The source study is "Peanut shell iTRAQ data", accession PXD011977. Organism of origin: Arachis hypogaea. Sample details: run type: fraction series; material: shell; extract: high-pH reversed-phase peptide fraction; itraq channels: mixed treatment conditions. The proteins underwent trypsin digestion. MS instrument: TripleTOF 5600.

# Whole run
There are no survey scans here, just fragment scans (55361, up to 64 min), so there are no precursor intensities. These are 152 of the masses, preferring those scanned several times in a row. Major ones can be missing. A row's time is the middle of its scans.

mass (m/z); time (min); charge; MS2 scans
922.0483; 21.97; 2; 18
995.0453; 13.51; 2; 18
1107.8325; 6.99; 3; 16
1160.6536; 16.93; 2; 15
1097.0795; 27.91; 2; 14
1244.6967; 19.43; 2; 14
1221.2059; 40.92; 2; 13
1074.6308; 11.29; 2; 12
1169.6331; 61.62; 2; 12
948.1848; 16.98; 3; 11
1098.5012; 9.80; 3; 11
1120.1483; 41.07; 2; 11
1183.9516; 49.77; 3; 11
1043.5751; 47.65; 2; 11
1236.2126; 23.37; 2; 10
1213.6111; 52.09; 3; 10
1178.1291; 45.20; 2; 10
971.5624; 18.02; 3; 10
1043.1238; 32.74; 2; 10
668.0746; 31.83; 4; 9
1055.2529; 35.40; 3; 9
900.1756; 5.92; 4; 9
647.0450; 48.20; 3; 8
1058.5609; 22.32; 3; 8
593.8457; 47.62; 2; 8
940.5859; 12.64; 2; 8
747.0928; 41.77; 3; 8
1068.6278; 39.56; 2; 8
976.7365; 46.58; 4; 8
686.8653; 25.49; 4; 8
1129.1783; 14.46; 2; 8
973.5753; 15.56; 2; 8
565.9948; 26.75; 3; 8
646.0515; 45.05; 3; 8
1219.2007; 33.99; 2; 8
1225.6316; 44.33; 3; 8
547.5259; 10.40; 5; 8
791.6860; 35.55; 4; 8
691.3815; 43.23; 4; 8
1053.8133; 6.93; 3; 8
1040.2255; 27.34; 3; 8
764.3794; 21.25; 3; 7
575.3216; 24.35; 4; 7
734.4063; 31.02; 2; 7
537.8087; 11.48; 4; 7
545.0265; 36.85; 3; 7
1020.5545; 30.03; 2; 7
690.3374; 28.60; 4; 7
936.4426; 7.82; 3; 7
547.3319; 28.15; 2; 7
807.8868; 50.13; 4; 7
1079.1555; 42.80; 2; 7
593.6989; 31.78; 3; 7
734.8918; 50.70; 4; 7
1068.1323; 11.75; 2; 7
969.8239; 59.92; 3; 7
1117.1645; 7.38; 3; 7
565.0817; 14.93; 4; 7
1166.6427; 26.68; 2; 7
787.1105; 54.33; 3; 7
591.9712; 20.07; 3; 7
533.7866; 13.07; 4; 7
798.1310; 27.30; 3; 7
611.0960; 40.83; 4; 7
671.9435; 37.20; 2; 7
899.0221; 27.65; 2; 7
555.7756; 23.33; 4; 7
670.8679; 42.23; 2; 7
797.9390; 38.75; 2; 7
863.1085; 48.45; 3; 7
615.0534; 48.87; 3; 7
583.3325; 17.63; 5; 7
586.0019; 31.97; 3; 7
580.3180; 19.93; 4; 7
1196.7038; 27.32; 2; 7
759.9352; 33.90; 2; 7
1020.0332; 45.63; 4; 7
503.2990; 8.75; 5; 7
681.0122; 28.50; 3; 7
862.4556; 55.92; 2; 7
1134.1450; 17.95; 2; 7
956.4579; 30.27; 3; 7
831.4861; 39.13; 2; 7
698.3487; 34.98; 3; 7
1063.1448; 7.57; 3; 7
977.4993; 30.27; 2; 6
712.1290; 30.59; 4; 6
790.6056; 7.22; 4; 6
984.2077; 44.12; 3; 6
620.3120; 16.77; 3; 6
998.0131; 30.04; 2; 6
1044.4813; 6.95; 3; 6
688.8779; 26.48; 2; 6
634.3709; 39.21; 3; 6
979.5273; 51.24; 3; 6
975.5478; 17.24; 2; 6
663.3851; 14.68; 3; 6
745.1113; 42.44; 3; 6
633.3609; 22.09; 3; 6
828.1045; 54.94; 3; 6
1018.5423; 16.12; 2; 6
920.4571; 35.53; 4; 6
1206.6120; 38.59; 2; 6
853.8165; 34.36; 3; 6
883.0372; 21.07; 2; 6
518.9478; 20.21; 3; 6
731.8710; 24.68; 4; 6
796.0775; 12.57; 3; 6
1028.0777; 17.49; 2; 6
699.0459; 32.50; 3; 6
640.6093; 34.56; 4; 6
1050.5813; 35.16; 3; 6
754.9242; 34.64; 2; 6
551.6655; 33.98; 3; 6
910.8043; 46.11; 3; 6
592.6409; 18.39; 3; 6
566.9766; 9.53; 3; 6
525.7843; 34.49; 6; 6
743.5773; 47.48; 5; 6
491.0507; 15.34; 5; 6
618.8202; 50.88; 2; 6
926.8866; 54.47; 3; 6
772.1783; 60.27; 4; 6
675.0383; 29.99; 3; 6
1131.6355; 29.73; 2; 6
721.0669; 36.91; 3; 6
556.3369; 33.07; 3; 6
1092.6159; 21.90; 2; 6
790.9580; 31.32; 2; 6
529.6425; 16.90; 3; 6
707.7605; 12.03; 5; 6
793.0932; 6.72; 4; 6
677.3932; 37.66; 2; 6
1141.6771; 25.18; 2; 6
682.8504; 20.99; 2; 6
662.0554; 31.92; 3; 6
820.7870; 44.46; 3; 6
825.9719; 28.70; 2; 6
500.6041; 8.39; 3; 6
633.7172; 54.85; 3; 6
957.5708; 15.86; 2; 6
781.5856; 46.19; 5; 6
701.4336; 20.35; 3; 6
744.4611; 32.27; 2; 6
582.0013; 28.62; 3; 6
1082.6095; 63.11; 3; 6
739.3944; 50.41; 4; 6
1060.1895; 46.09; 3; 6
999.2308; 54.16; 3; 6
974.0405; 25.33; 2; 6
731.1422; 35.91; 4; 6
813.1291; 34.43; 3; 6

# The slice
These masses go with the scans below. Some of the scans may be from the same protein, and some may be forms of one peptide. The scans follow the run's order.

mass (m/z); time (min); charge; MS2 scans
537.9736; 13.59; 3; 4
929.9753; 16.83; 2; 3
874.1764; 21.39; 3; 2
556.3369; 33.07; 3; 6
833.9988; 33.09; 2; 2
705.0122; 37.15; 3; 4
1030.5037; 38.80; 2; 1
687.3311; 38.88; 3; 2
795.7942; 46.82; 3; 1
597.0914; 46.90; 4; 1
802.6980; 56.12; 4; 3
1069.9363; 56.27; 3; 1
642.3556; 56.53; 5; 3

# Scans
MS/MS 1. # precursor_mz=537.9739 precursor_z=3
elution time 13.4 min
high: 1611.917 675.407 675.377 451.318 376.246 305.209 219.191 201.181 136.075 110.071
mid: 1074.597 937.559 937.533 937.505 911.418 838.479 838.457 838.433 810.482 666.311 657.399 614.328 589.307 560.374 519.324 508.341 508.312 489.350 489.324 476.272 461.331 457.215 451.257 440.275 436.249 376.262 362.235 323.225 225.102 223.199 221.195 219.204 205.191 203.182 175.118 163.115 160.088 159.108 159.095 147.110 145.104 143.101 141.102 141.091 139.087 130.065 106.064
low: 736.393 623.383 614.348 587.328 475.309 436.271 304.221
Best candidate: [iTRAQ8plex]-ALADYVHSK[iTRAQ8plex] - highly likely
Ion assignments: y1 at 451.318, b1 at 376.246, b2 at 489.324, b3 at 560.374, b4 at 675.407, b5 at 838.457, b6 at 937.533, b7 at 1074.597, b4-H2O at 657.399, a2 at 461.331, immonium H at 110.071, immonium Y at 136.075

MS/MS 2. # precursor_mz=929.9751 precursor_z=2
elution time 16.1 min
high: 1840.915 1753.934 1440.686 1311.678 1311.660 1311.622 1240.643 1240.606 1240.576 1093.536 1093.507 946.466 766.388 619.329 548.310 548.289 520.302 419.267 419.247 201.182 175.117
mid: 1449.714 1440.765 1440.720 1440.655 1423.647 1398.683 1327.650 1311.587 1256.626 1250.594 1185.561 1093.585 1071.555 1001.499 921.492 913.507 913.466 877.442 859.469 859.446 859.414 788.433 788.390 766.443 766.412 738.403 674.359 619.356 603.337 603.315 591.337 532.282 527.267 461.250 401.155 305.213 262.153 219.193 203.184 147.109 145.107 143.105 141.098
Best candidate: [iTRAQ8plex]-NEAFFSANAAAQASR - almost certain
Ion assignments: y1 at 175.117, y2 at 262.153, y4 at 461.250, y5 at 532.282, y6 at 603.315, y7 at 674.359, y8 at 788.390, y9 at 859.446, y10 at 946.466, y11 at 1093.536, y12 at 1240.606, y13 at 1311.660, y14 at 1440.686, b2 at 548.289, b3 at 619.329, b4 at 766.412, b5 at 913.466, b7 at 1071.555, b8 at 1185.561, b9 at 1256.626, b10 at 1327.650, b11 at 1398.683, y14-NH3 at 1423.647, a2 at 520.302, a3 at 591.337, a4 at 738.403, cleaved tag at 305.213

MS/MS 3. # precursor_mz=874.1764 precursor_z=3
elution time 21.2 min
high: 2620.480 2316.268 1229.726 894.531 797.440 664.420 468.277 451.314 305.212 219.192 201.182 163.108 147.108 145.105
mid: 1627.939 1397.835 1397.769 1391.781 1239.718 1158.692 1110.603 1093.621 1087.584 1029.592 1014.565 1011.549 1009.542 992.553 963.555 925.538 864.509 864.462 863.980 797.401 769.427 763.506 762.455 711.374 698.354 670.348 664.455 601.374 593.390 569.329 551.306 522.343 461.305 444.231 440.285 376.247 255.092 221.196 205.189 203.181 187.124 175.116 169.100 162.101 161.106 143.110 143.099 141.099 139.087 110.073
Best candidate: [iTRAQ8plex]-YTEVK[iTRAQ8plex]PALTN[Deamidated]MVAAAK[iTRAQ8plex] - almost certain
Ion assignments: y1 at 451.314, y3 at 593.390, y4 at 664.420, y5 at 763.506, y6 at 894.531, y8 at 1110.603, y11 at 1391.781, b1 at 468.277, b2 at 569.329, b3 at 698.354, b4 at 797.440, b5 at 1229.726, b7 at 1397.835, b10 2+ at 863.980, b13 2+ at 1014.565, y7-NH3 at 992.553, b2-H2O at 551.306, a1 at 440.285, cleaved tag at 305.212

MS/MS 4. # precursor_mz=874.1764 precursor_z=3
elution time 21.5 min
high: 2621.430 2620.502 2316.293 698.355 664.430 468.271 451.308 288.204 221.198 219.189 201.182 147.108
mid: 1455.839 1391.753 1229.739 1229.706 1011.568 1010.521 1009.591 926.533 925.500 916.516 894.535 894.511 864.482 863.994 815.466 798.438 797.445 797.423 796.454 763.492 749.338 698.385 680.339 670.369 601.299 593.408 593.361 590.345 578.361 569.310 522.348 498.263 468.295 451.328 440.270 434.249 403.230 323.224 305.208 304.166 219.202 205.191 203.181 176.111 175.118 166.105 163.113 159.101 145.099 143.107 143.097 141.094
The same precursor as scan 3 and at about the same time. Recurring here: scan 3's b1, b3, b4, b5, b10 2+, y4, y5 and y6.
Best candidate: [iTRAQ8plex]-YTEVK[iTRAQ8plex]PALTN[Deamidated]MVAAAK[iTRAQ8plex] - highly likely; or [iTRAQ8plex]-YTEVK[iTRAQ8plex]PALTNMVAAAK[iTRAQ8plex] isolated at M+1 - less likely
A deamidated peptide is hard to tell from a heavier isotope of the unmodified one.
Ion assignments, assuming the first: y2 at 522.348, y4 at 664.430, y5 at 763.492, y6 at 894.535, b1 at 468.271, b3 at 698.355, b4 at 797.445, b5 at 1229.739, b10 2+ at 863.994, a3 at 670.369, precursor at 2620.502

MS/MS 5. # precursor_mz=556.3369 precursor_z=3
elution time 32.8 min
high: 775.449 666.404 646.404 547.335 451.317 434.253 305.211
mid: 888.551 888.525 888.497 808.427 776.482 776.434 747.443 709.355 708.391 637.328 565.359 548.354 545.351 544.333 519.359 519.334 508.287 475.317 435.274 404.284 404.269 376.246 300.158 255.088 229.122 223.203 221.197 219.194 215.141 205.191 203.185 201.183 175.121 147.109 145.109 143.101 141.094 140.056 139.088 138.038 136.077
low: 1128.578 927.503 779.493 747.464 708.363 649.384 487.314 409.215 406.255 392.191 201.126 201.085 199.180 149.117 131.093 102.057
Best candidate: [iTRAQ8plex]-EIVEIITNK[iTRAQ8plex] - almost certain
Ion assignments: y1 at 451.317, y2 at 565.359, y3 at 666.404, y4 at 779.493, b1 at 434.253, b2 at 547.335, b3 at 646.404, b4 at 775.449, b5 at 888.525, y3-NH3 at 649.384, a1 at 406.255, cleaved tag at 305.211

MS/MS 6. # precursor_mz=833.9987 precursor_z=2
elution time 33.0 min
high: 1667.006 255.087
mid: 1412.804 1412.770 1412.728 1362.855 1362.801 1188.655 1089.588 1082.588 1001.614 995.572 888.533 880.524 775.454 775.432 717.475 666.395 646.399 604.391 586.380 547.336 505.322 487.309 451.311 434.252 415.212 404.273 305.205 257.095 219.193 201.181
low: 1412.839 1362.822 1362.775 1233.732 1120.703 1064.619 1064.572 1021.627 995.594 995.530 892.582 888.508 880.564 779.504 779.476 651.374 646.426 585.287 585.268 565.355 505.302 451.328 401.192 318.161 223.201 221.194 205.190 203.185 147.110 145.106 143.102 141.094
Same neutral mass as scan 5, in a different charge state and at about the same time. Recurring here: scan 5's b1, b2, b3, b4, b5, y1, y2 and y4.
Best candidate: [iTRAQ8plex]-EIVEIITNK[iTRAQ8plex] - almost certain
Ion assignments: y1 at 451.311, y2 at 565.355, y4 at 779.504, y5 at 892.582, y6 at 1021.627, y7 at 1120.703, b1 at 434.252, b2 at 547.336, b3 at 646.399, b4 at 775.454, b5 at 888.533, b6 at 1001.614, precursor at 1667.006

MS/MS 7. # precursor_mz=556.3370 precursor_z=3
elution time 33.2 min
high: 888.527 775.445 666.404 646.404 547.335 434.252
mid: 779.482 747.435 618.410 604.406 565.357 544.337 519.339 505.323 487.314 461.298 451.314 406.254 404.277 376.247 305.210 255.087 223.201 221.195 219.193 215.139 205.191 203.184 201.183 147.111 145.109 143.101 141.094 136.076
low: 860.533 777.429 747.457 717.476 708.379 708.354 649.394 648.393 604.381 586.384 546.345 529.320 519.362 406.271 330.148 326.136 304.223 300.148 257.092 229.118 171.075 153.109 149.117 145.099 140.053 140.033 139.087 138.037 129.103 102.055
Same precursor as scan 5 and at about the same time. The peaks in common include that scan's b2, b3, b4, b5, y1, y2, y3 and y4.
Best candidate: [iTRAQ8plex]-EIVEIITNK[iTRAQ8plex] - almost certain
Ion assignments: y1 at 451.314, y2 at 565.357, y3 at 666.404, y4 at 779.482, b1 at 434.252, b2 at 547.335, b3 at 646.404, b4 at 775.445, b5 at 888.527, y3-H2O at 648.393, b2-H2O at 529.320, a1 at 406.254, a2 at 519.339, a3 at 618.410, a5 at 860.533, int IT at 215.139, int VE at 229.118, immonium E at 102.055, cleaved tag at 305.210

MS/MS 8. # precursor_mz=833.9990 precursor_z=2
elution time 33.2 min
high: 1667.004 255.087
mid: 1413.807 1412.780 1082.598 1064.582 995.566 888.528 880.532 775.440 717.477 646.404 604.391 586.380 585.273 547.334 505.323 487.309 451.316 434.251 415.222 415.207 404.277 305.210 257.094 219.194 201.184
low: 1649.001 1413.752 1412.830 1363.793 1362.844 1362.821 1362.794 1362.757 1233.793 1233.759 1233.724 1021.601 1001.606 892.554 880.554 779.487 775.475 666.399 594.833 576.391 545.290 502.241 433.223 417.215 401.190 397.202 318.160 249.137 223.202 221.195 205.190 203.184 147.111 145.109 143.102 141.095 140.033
The same precursor as scan 6 and at about the same time. Shared peaks include that scan's b1, b2, b3, b4, b5, b6, y1 and y4.
Best candidate: [iTRAQ8plex]-EIVEIITNK[iTRAQ8plex] - almost certain
Ion assignments: y1 at 451.316, y3 at 666.399, y4 at 779.487, y5 at 892.554, y6 at 1021.601, y8 at 1233.759, b1 at 434.251, b2 at 547.334, b3 at 646.404, b4 at 775.440, b5 at 888.528, b6 at 1001.606, precursor at 1667.004, cleaved tag at 305.210

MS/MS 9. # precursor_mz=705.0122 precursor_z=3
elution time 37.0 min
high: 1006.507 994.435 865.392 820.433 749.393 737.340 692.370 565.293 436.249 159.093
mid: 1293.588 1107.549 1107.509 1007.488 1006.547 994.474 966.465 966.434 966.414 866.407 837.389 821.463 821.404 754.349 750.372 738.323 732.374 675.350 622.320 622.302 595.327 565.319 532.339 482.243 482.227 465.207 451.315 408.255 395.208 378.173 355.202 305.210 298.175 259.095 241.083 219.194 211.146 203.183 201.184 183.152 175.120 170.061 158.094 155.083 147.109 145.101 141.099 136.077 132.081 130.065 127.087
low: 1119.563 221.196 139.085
Best candidate: [iTRAQ8plex]-MEGDQEIWAGPLSGYR - almost certain
Ion assignments: y1 at 175.120, y3 at 395.208, y4 at 482.243, y5 at 595.327, y6 at 692.370, y7 at 749.393, y8 at 820.433, y9 at 1006.507, b1 at 436.249, b2 at 565.293, b3 at 622.320, b4 at 737.340, b5 at 865.392, b6 at 994.435, b7 at 1107.549, b8 at 1293.588, y1-NH3 at 158.094, y3-NH3 at 378.173, y4-NH3 at 465.207, y6-NH3 at 675.350, y7-NH3 at 732.374, a1 at 408.255, int GP-CO at 127.087, int GP at 155.083, int PL at 211.146, int PLS at 298.175, immonium Y at 136.077, immonium W at 159.093, cleaved tag at 305.210

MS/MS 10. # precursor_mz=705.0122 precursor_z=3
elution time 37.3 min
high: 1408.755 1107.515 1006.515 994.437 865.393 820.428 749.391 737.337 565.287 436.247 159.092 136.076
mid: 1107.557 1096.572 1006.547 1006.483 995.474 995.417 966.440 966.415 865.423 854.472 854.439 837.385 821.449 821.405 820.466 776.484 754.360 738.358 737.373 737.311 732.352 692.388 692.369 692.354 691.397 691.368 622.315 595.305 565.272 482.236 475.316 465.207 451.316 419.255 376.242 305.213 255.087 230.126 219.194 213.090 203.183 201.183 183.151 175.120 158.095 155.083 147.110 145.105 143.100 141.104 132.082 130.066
Same precursor as scan 9 and at about the same time. Recurring here: that scan's b5, b6, y1, y4, y6, y7, y8 and y9.
Best candidate: [iTRAQ8plex]-MEGDQEIWAGPLSGYR - almost certain
Ion assignments: y1 at 175.120, y4 at 482.236, y5 at 595.305, y6 at 692.369, y7 at 749.391, y8 at 820.428, y9 at 1006.515, b1 at 436.247, b2 at 565.287, b3 at 622.315, b4 at 737.337, b5 at 865.393, b6 at 994.437, b7 at 1107.515, y1-NH3 at 158.095, y4-NH3 at 465.207, y7-NH3 at 732.352, y13-H2O 2+ at 737.373, a6 at 966.440, immonium Y at 136.076, immonium W at 159.092, cleaved tag at 305.213

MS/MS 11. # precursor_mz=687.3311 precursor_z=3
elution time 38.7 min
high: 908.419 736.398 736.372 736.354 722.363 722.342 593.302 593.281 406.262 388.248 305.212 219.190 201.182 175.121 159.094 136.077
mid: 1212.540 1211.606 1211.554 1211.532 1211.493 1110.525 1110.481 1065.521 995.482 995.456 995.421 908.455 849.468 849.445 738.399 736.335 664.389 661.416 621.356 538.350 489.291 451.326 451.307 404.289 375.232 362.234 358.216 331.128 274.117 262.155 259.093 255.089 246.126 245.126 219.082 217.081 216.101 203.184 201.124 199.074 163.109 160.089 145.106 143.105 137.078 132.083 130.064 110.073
Best candidate: [iTRAQ8plex]-TTNDITDSWESMISR - almost certain
Ion assignments: y1 at 175.121, y2 at 262.155, y3 at 375.232, y5 at 593.302, y6 at 722.342, y7 at 908.419, y8 at 995.456, y9 at 1110.481, y10 at 1211.532, b1 at 406.262, b3 at 621.356, b4 at 736.372, b5 at 849.468, b7 at 1065.521, y2-NH3 at 245.126, b2-H2O at 489.291, immonium W at 159.094, cleaved tag at 305.212

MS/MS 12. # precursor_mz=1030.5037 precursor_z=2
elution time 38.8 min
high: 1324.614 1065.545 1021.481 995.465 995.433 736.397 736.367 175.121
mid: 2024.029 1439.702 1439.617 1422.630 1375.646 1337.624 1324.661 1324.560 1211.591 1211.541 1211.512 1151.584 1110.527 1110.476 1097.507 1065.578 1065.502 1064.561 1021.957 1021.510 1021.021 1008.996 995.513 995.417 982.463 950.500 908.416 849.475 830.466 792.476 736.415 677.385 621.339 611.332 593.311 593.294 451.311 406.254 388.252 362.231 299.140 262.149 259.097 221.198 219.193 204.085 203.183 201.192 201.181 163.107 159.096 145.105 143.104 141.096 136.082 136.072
Same neutral mass as scan 11, at another charge and at about the same time. Shared peaks include that scan's b7, y1, y2, y5, y7, y8, y9 and y10.
Best candidate: [iTRAQ8plex]-TTNDITDSWESMISR - almost certain
Ion assignments: y1 at 175.121, y2 at 262.149, y5 at 593.311, y7 at 908.416, y8 at 995.465, y9 at 1110.476, y10 at 1211.541, y11 at 1324.614, y12 at 1439.617, b1 at 406.254, b3 at 621.339, b4 at 736.367, b5 at 849.475, b6 at 950.500, b7 at 1065.545, y12-NH3 at 1422.630, precursor-H2O 2+ at 1021.481

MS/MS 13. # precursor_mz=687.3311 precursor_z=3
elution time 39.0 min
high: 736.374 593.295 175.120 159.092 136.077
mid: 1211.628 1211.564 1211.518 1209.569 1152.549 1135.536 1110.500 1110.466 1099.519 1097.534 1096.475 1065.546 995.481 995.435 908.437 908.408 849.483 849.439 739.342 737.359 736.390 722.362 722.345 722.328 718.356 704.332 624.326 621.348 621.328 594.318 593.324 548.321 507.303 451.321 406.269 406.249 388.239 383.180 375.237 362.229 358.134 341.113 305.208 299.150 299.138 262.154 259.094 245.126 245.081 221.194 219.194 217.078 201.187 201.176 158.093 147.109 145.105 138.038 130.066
Same precursor as scan 11 and at about the same time. Shared peaks include scan 11's b4, y1, y2, y3, y6, y7, y9 and y10.
Best candidate: [iTRAQ8plex]-TTNDITDSWESMISR - almost certain
Ion assignments: y1 at 175.120, y2 at 262.154, y3 at 375.237, y6 at 722.345, y7 at 908.437, y8 at 995.481, y9 at 1110.500, y10 at 1211.518, b2 at 507.303, b3 at 621.348, b4 at 736.374, b7 at 1065.546, b8 at 1152.549, y1-NH3 at 158.093, y2-NH3 at 245.126, y6-H2O at 704.332, b4-H2O at 718.356, b8-NH3 at 1135.536, immonium W at 159.092

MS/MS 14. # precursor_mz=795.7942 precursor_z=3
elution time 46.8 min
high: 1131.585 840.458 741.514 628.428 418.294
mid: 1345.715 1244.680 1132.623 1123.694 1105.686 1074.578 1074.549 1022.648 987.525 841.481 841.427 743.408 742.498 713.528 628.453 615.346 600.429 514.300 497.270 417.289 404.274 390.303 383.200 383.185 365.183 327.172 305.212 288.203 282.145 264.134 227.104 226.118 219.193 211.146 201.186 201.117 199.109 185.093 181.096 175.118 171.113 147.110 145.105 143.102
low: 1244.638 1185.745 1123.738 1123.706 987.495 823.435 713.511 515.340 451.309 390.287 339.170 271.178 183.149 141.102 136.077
Best candidate: [iTRAQ8plex]-LPILPTTTIGSFPQTPELR - almost certain
Ion assignments: y1 at 175.118, y2 at 288.203, y4 at 514.300, y5 at 615.346, y6 at 743.408, y7 at 840.458, y8 at 987.525, y9 at 1074.549, y10 at 1131.585, y11 at 1244.680, y12 at 1345.715, b1 at 418.294, b2 at 515.340, b3 at 628.428, b4 at 741.514, y2-NH3 at 271.178, y4-NH3 at 497.270, y7-NH3 at 823.435, b7-H2O at 1022.648, b8-H2O at 1123.706, a1 at 390.303, a3 at 600.429, int IG at 171.113, int PT-H2O at 181.096, int PI-CO at 183.149, int PT at 199.109, int PI at 211.146, int PQ at 226.118, int PE at 227.104, cleaved tag at 305.212

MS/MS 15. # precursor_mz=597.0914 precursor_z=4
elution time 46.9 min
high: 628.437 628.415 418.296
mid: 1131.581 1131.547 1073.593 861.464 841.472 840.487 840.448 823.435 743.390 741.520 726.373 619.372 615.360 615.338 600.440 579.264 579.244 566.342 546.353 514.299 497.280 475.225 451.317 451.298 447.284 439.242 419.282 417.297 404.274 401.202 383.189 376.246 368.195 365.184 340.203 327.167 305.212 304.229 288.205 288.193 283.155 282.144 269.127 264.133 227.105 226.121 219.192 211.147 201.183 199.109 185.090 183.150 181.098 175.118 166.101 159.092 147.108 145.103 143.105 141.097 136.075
Same neutral mass as scan 14, in a different charge state and at about the same time. The peaks in common include that scan's b4, y1, y2, y4, y5, y6, y7 and y10.
Best candidate: [iTRAQ8plex]-LPILPTTTIGSFPQTPELR - almost certain
Ion assignments: y1 at 175.118, y2 at 288.205, y4 at 514.299, y5 at 615.338, y6 at 743.390, y7 at 840.448, y10 at 1131.581, b1 at 418.296, b3 at 628.437, b4 at 741.520, y4-NH3 at 497.280, y6-NH3 at 726.373, y7-NH3 at 823.435, a3 at 600.440, int PQT at 327.167, int PTTT at 401.202, cleaved tag at 305.212

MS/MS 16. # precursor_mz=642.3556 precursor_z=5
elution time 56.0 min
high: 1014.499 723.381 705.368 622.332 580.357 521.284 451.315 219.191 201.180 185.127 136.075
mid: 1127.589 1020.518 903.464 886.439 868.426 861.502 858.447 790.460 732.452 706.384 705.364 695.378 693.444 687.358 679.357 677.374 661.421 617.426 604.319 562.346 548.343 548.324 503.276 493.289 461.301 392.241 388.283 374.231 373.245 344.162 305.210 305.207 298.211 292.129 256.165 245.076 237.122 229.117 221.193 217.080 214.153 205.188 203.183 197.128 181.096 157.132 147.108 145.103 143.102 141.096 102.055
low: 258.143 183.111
Best candidate: [iTRAQ8plex]-SETTYQIALAIK[iTRAQ8plex]DEVEDLEK[iTRAQ8plex] - almost certain
Ion assignments: y1 at 451.315, y2 at 580.357, y3 at 693.444, b1 at 392.241, b2 at 521.284, b3 at 622.332, b4 at 723.381, b5 at 886.439, b6 at 1014.499, b7 at 1127.589, y2-H2O at 562.346, y4-H2O at 790.460, b2-H2O at 503.276, b3-H2O at 604.319, b4-H2O at 705.368, b5-H2O at 868.426, a2 at 493.289, a5 at 858.447, int IA-CO at 157.132, int IA at 185.127, int DE-CO at 217.080, int EV at 229.117, int DE at 245.076, int ALA at 256.165, int YQ at 292.129, int IAL at 298.211, int AIK[iTRAQ8plex] at 617.426, int K[iTRAQ8plex]DE at 677.374, int AIK[iTRAQ8plex]D at 732.452, immonium E at 102.055, immonium Y at 136.075, cleaved tag at 305.210

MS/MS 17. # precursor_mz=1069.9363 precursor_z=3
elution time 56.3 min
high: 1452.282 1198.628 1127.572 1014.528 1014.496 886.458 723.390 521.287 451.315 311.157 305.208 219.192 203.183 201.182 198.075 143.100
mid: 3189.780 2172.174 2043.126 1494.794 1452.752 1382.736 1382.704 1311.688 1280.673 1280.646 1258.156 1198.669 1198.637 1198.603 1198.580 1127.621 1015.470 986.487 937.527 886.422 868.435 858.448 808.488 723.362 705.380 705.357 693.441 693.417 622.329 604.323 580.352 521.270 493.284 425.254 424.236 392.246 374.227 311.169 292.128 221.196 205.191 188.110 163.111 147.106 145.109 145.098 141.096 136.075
Same neutral mass as scan 16, at another charge and at about the same time. Shared peaks include scan 16's b3, b4, b5, b6, b7, y1, y2 and y3.
Best candidate: [iTRAQ8plex]-SETTYQIALAIK[iTRAQ8plex]DEVEDLEK[iTRAQ8plex] - almost certain
Ion assignments: y1 at 451.315, y2 at 580.352, y3 at 693.441, y4 at 808.488, y5 at 937.527, y8 at 1280.646, b1 at 392.246, b2 at 521.287, b3 at 622.329, b4 at 723.390, b5 at 886.458, b6 at 1014.496, b7 at 1127.572, b8 at 1198.628, b9 at 1311.688, b10 at 1382.736, b13 at 2043.126, b14 at 2172.174, b17 2+ at 1258.156, b3-H2O at 604.323, b4-H2O at 705.380, b5-H2O at 868.435, b15-NH3 2+ at 1127.621, a2 at 493.284, a5 at 858.448, immonium Y at 136.075, cleaved tag at 305.208

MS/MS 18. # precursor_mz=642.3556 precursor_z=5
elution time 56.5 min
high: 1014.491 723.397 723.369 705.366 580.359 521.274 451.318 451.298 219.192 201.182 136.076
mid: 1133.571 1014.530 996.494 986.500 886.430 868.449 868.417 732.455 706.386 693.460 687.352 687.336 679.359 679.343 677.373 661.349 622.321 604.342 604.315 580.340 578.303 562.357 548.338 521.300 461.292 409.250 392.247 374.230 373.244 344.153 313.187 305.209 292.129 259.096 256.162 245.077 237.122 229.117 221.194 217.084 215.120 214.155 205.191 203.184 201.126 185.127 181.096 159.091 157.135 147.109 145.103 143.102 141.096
The same precursor as scan 16 and at about the same time. Recurring here: scan 16's b1, b2, b3, b4, b5, b6, y1 and y2.
Best candidate: [iTRAQ8plex]-SETTYQIALAIK[iTRAQ8plex]DEVEDLEK[iTRAQ8plex] - highly likely
Ion assignments: y1 at 451.318, y2 at 580.359, b1 at 392.247, b2 at 521.274, b3 at 622.321, b4 at 723.369, b5 at 886.430, b6 at 1014.491, y2-H2O at 562.357, b3-H2O at 604.315, b4-H2O at 705.366, b5-H2O at 868.449, b6-H2O at 996.494, a6 at 986.500, int ALA at 256.162, int QIA at 313.187, int K[iTRAQ8plex]DE at 677.373, int AIK[iTRAQ8plex]D at 732.455, immonium Y at 136.076, cleaved tag at 305.209

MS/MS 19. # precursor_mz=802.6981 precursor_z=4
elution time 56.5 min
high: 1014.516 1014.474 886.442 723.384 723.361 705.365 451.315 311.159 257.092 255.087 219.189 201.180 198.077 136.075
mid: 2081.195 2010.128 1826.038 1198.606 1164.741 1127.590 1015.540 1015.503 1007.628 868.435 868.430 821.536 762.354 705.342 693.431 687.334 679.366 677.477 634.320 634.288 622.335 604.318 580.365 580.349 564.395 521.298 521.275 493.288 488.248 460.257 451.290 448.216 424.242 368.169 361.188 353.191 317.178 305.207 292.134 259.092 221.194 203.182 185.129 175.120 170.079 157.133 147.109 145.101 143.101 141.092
Same neutral mass as scan 16, at another charge. Shared peaks include scan 16's b3, b4, b5, b6, b7, y1 and y2.
Best candidate: [iTRAQ8plex]-SETTYQIALAIK[iTRAQ8plex]DEVEDLEK[iTRAQ8plex] - highly likely
Ion assignments: y1 at 451.315, y2 at 580.365, y10 at 1826.038, y12 at 2010.128, y13 at 2081.195, b3 at 622.335, b4 at 723.384, b5 at 886.442, b6 at 1014.516, b7 at 1127.590, b8 at 1198.606, y5-H2O 2+ at 460.257, b3-H2O at 604.318, b4-H2O at 705.365, b5-H2O at 868.435, a2 at 493.288, immonium Y at 136.075

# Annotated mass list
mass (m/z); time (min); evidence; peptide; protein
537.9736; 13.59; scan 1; [iTRAQ8plex]-ALADYVHSK[iTRAQ8plex]; Alpha-galactosidase (A0A444ZKY7)
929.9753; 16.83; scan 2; [iTRAQ8plex]-NEAFFSANAAAQASR; a variant or close relative of 5-methyltetrahydropteroyltriglutamate--homocysteine S-methyltransferase (A0A444YR86)
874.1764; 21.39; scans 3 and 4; [iTRAQ8plex]-YTEVK[iTRAQ8plex]PALTN[Deamidated]MVAAAK[iTRAQ8plex]; 5-methyltetrahydropteroyltriglutamate--homocysteine S-methyltransferase (A0A444YR86)
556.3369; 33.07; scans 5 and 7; [iTRAQ8plex]-EIVEIITNK[iTRAQ8plex]; Alpha-galactosidase (A0A444ZKY7)
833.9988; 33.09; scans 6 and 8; [iTRAQ8plex]-EIVEIITNK[iTRAQ8plex]; Alpha-galactosidase (A0A444ZKY7)
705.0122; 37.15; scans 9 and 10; [iTRAQ8plex]-MEGDQEIWAGPLSGYR; a variant or close relative of Alpha-galactosidase (A0A444ZKY7)
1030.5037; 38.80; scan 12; [iTRAQ8plex]-TTNDITDSWESMISR; Alpha-galactosidase (A0A444ZKY7)
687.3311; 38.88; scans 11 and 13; [iTRAQ8plex]-TTNDITDSWESMISR; Alpha-galactosidase (A0A444ZKY7)
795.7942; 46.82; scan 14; [iTRAQ8plex]-LPILPTTTIGSFPQTPELR; 5-methyltetrahydropteroyltriglutamate--homocysteine S-methyltransferase (A0A444YR86)
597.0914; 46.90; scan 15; [iTRAQ8plex]-LPILPTTTIGSFPQTPELR; 5-methyltetrahydropteroyltriglutamate--homocysteine S-methyltransferase (A0A444YR86)
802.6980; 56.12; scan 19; [iTRAQ8plex]-SETTYQIALAIK[iTRAQ8plex]DEVEDLEK[iTRAQ8plex]; 5-methyltetrahydropteroyltriglutamate--homocysteine S-methyltransferase (A0A444YR86)
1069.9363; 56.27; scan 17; [iTRAQ8plex]-SETTYQIALAIK[iTRAQ8plex]DEVEDLEK[iTRAQ8plex]; 5-methyltetrahydropteroyltriglutamate--homocysteine S-methyltransferase (A0A444YR86)
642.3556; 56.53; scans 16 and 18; [iTRAQ8plex]-SETTYQIALAIK[iTRAQ8plex]DEVEDLEK[iTRAQ8plex]; 5-methyltetrahydropteroyltriglutamate--homocysteine S-methyltransferase (A0A444YR86)

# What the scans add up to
- Scans 1, 5, 6, 7, 8, 9, 10, 11, 12 and 13: 4 peptides of Alpha-galactosidase (Ahy_B04g071539, A0A444ZKY7) or of its close relatives.
- Scans 2, 3, 4, 14, 15, 16, 17, 18 and 19: 4 peptides of 5-methyltetrahydropteroyltriglutamate--homocysteine S-methyltransferase (Ahy_B06g084100, A0A444YR86) or of its close relatives.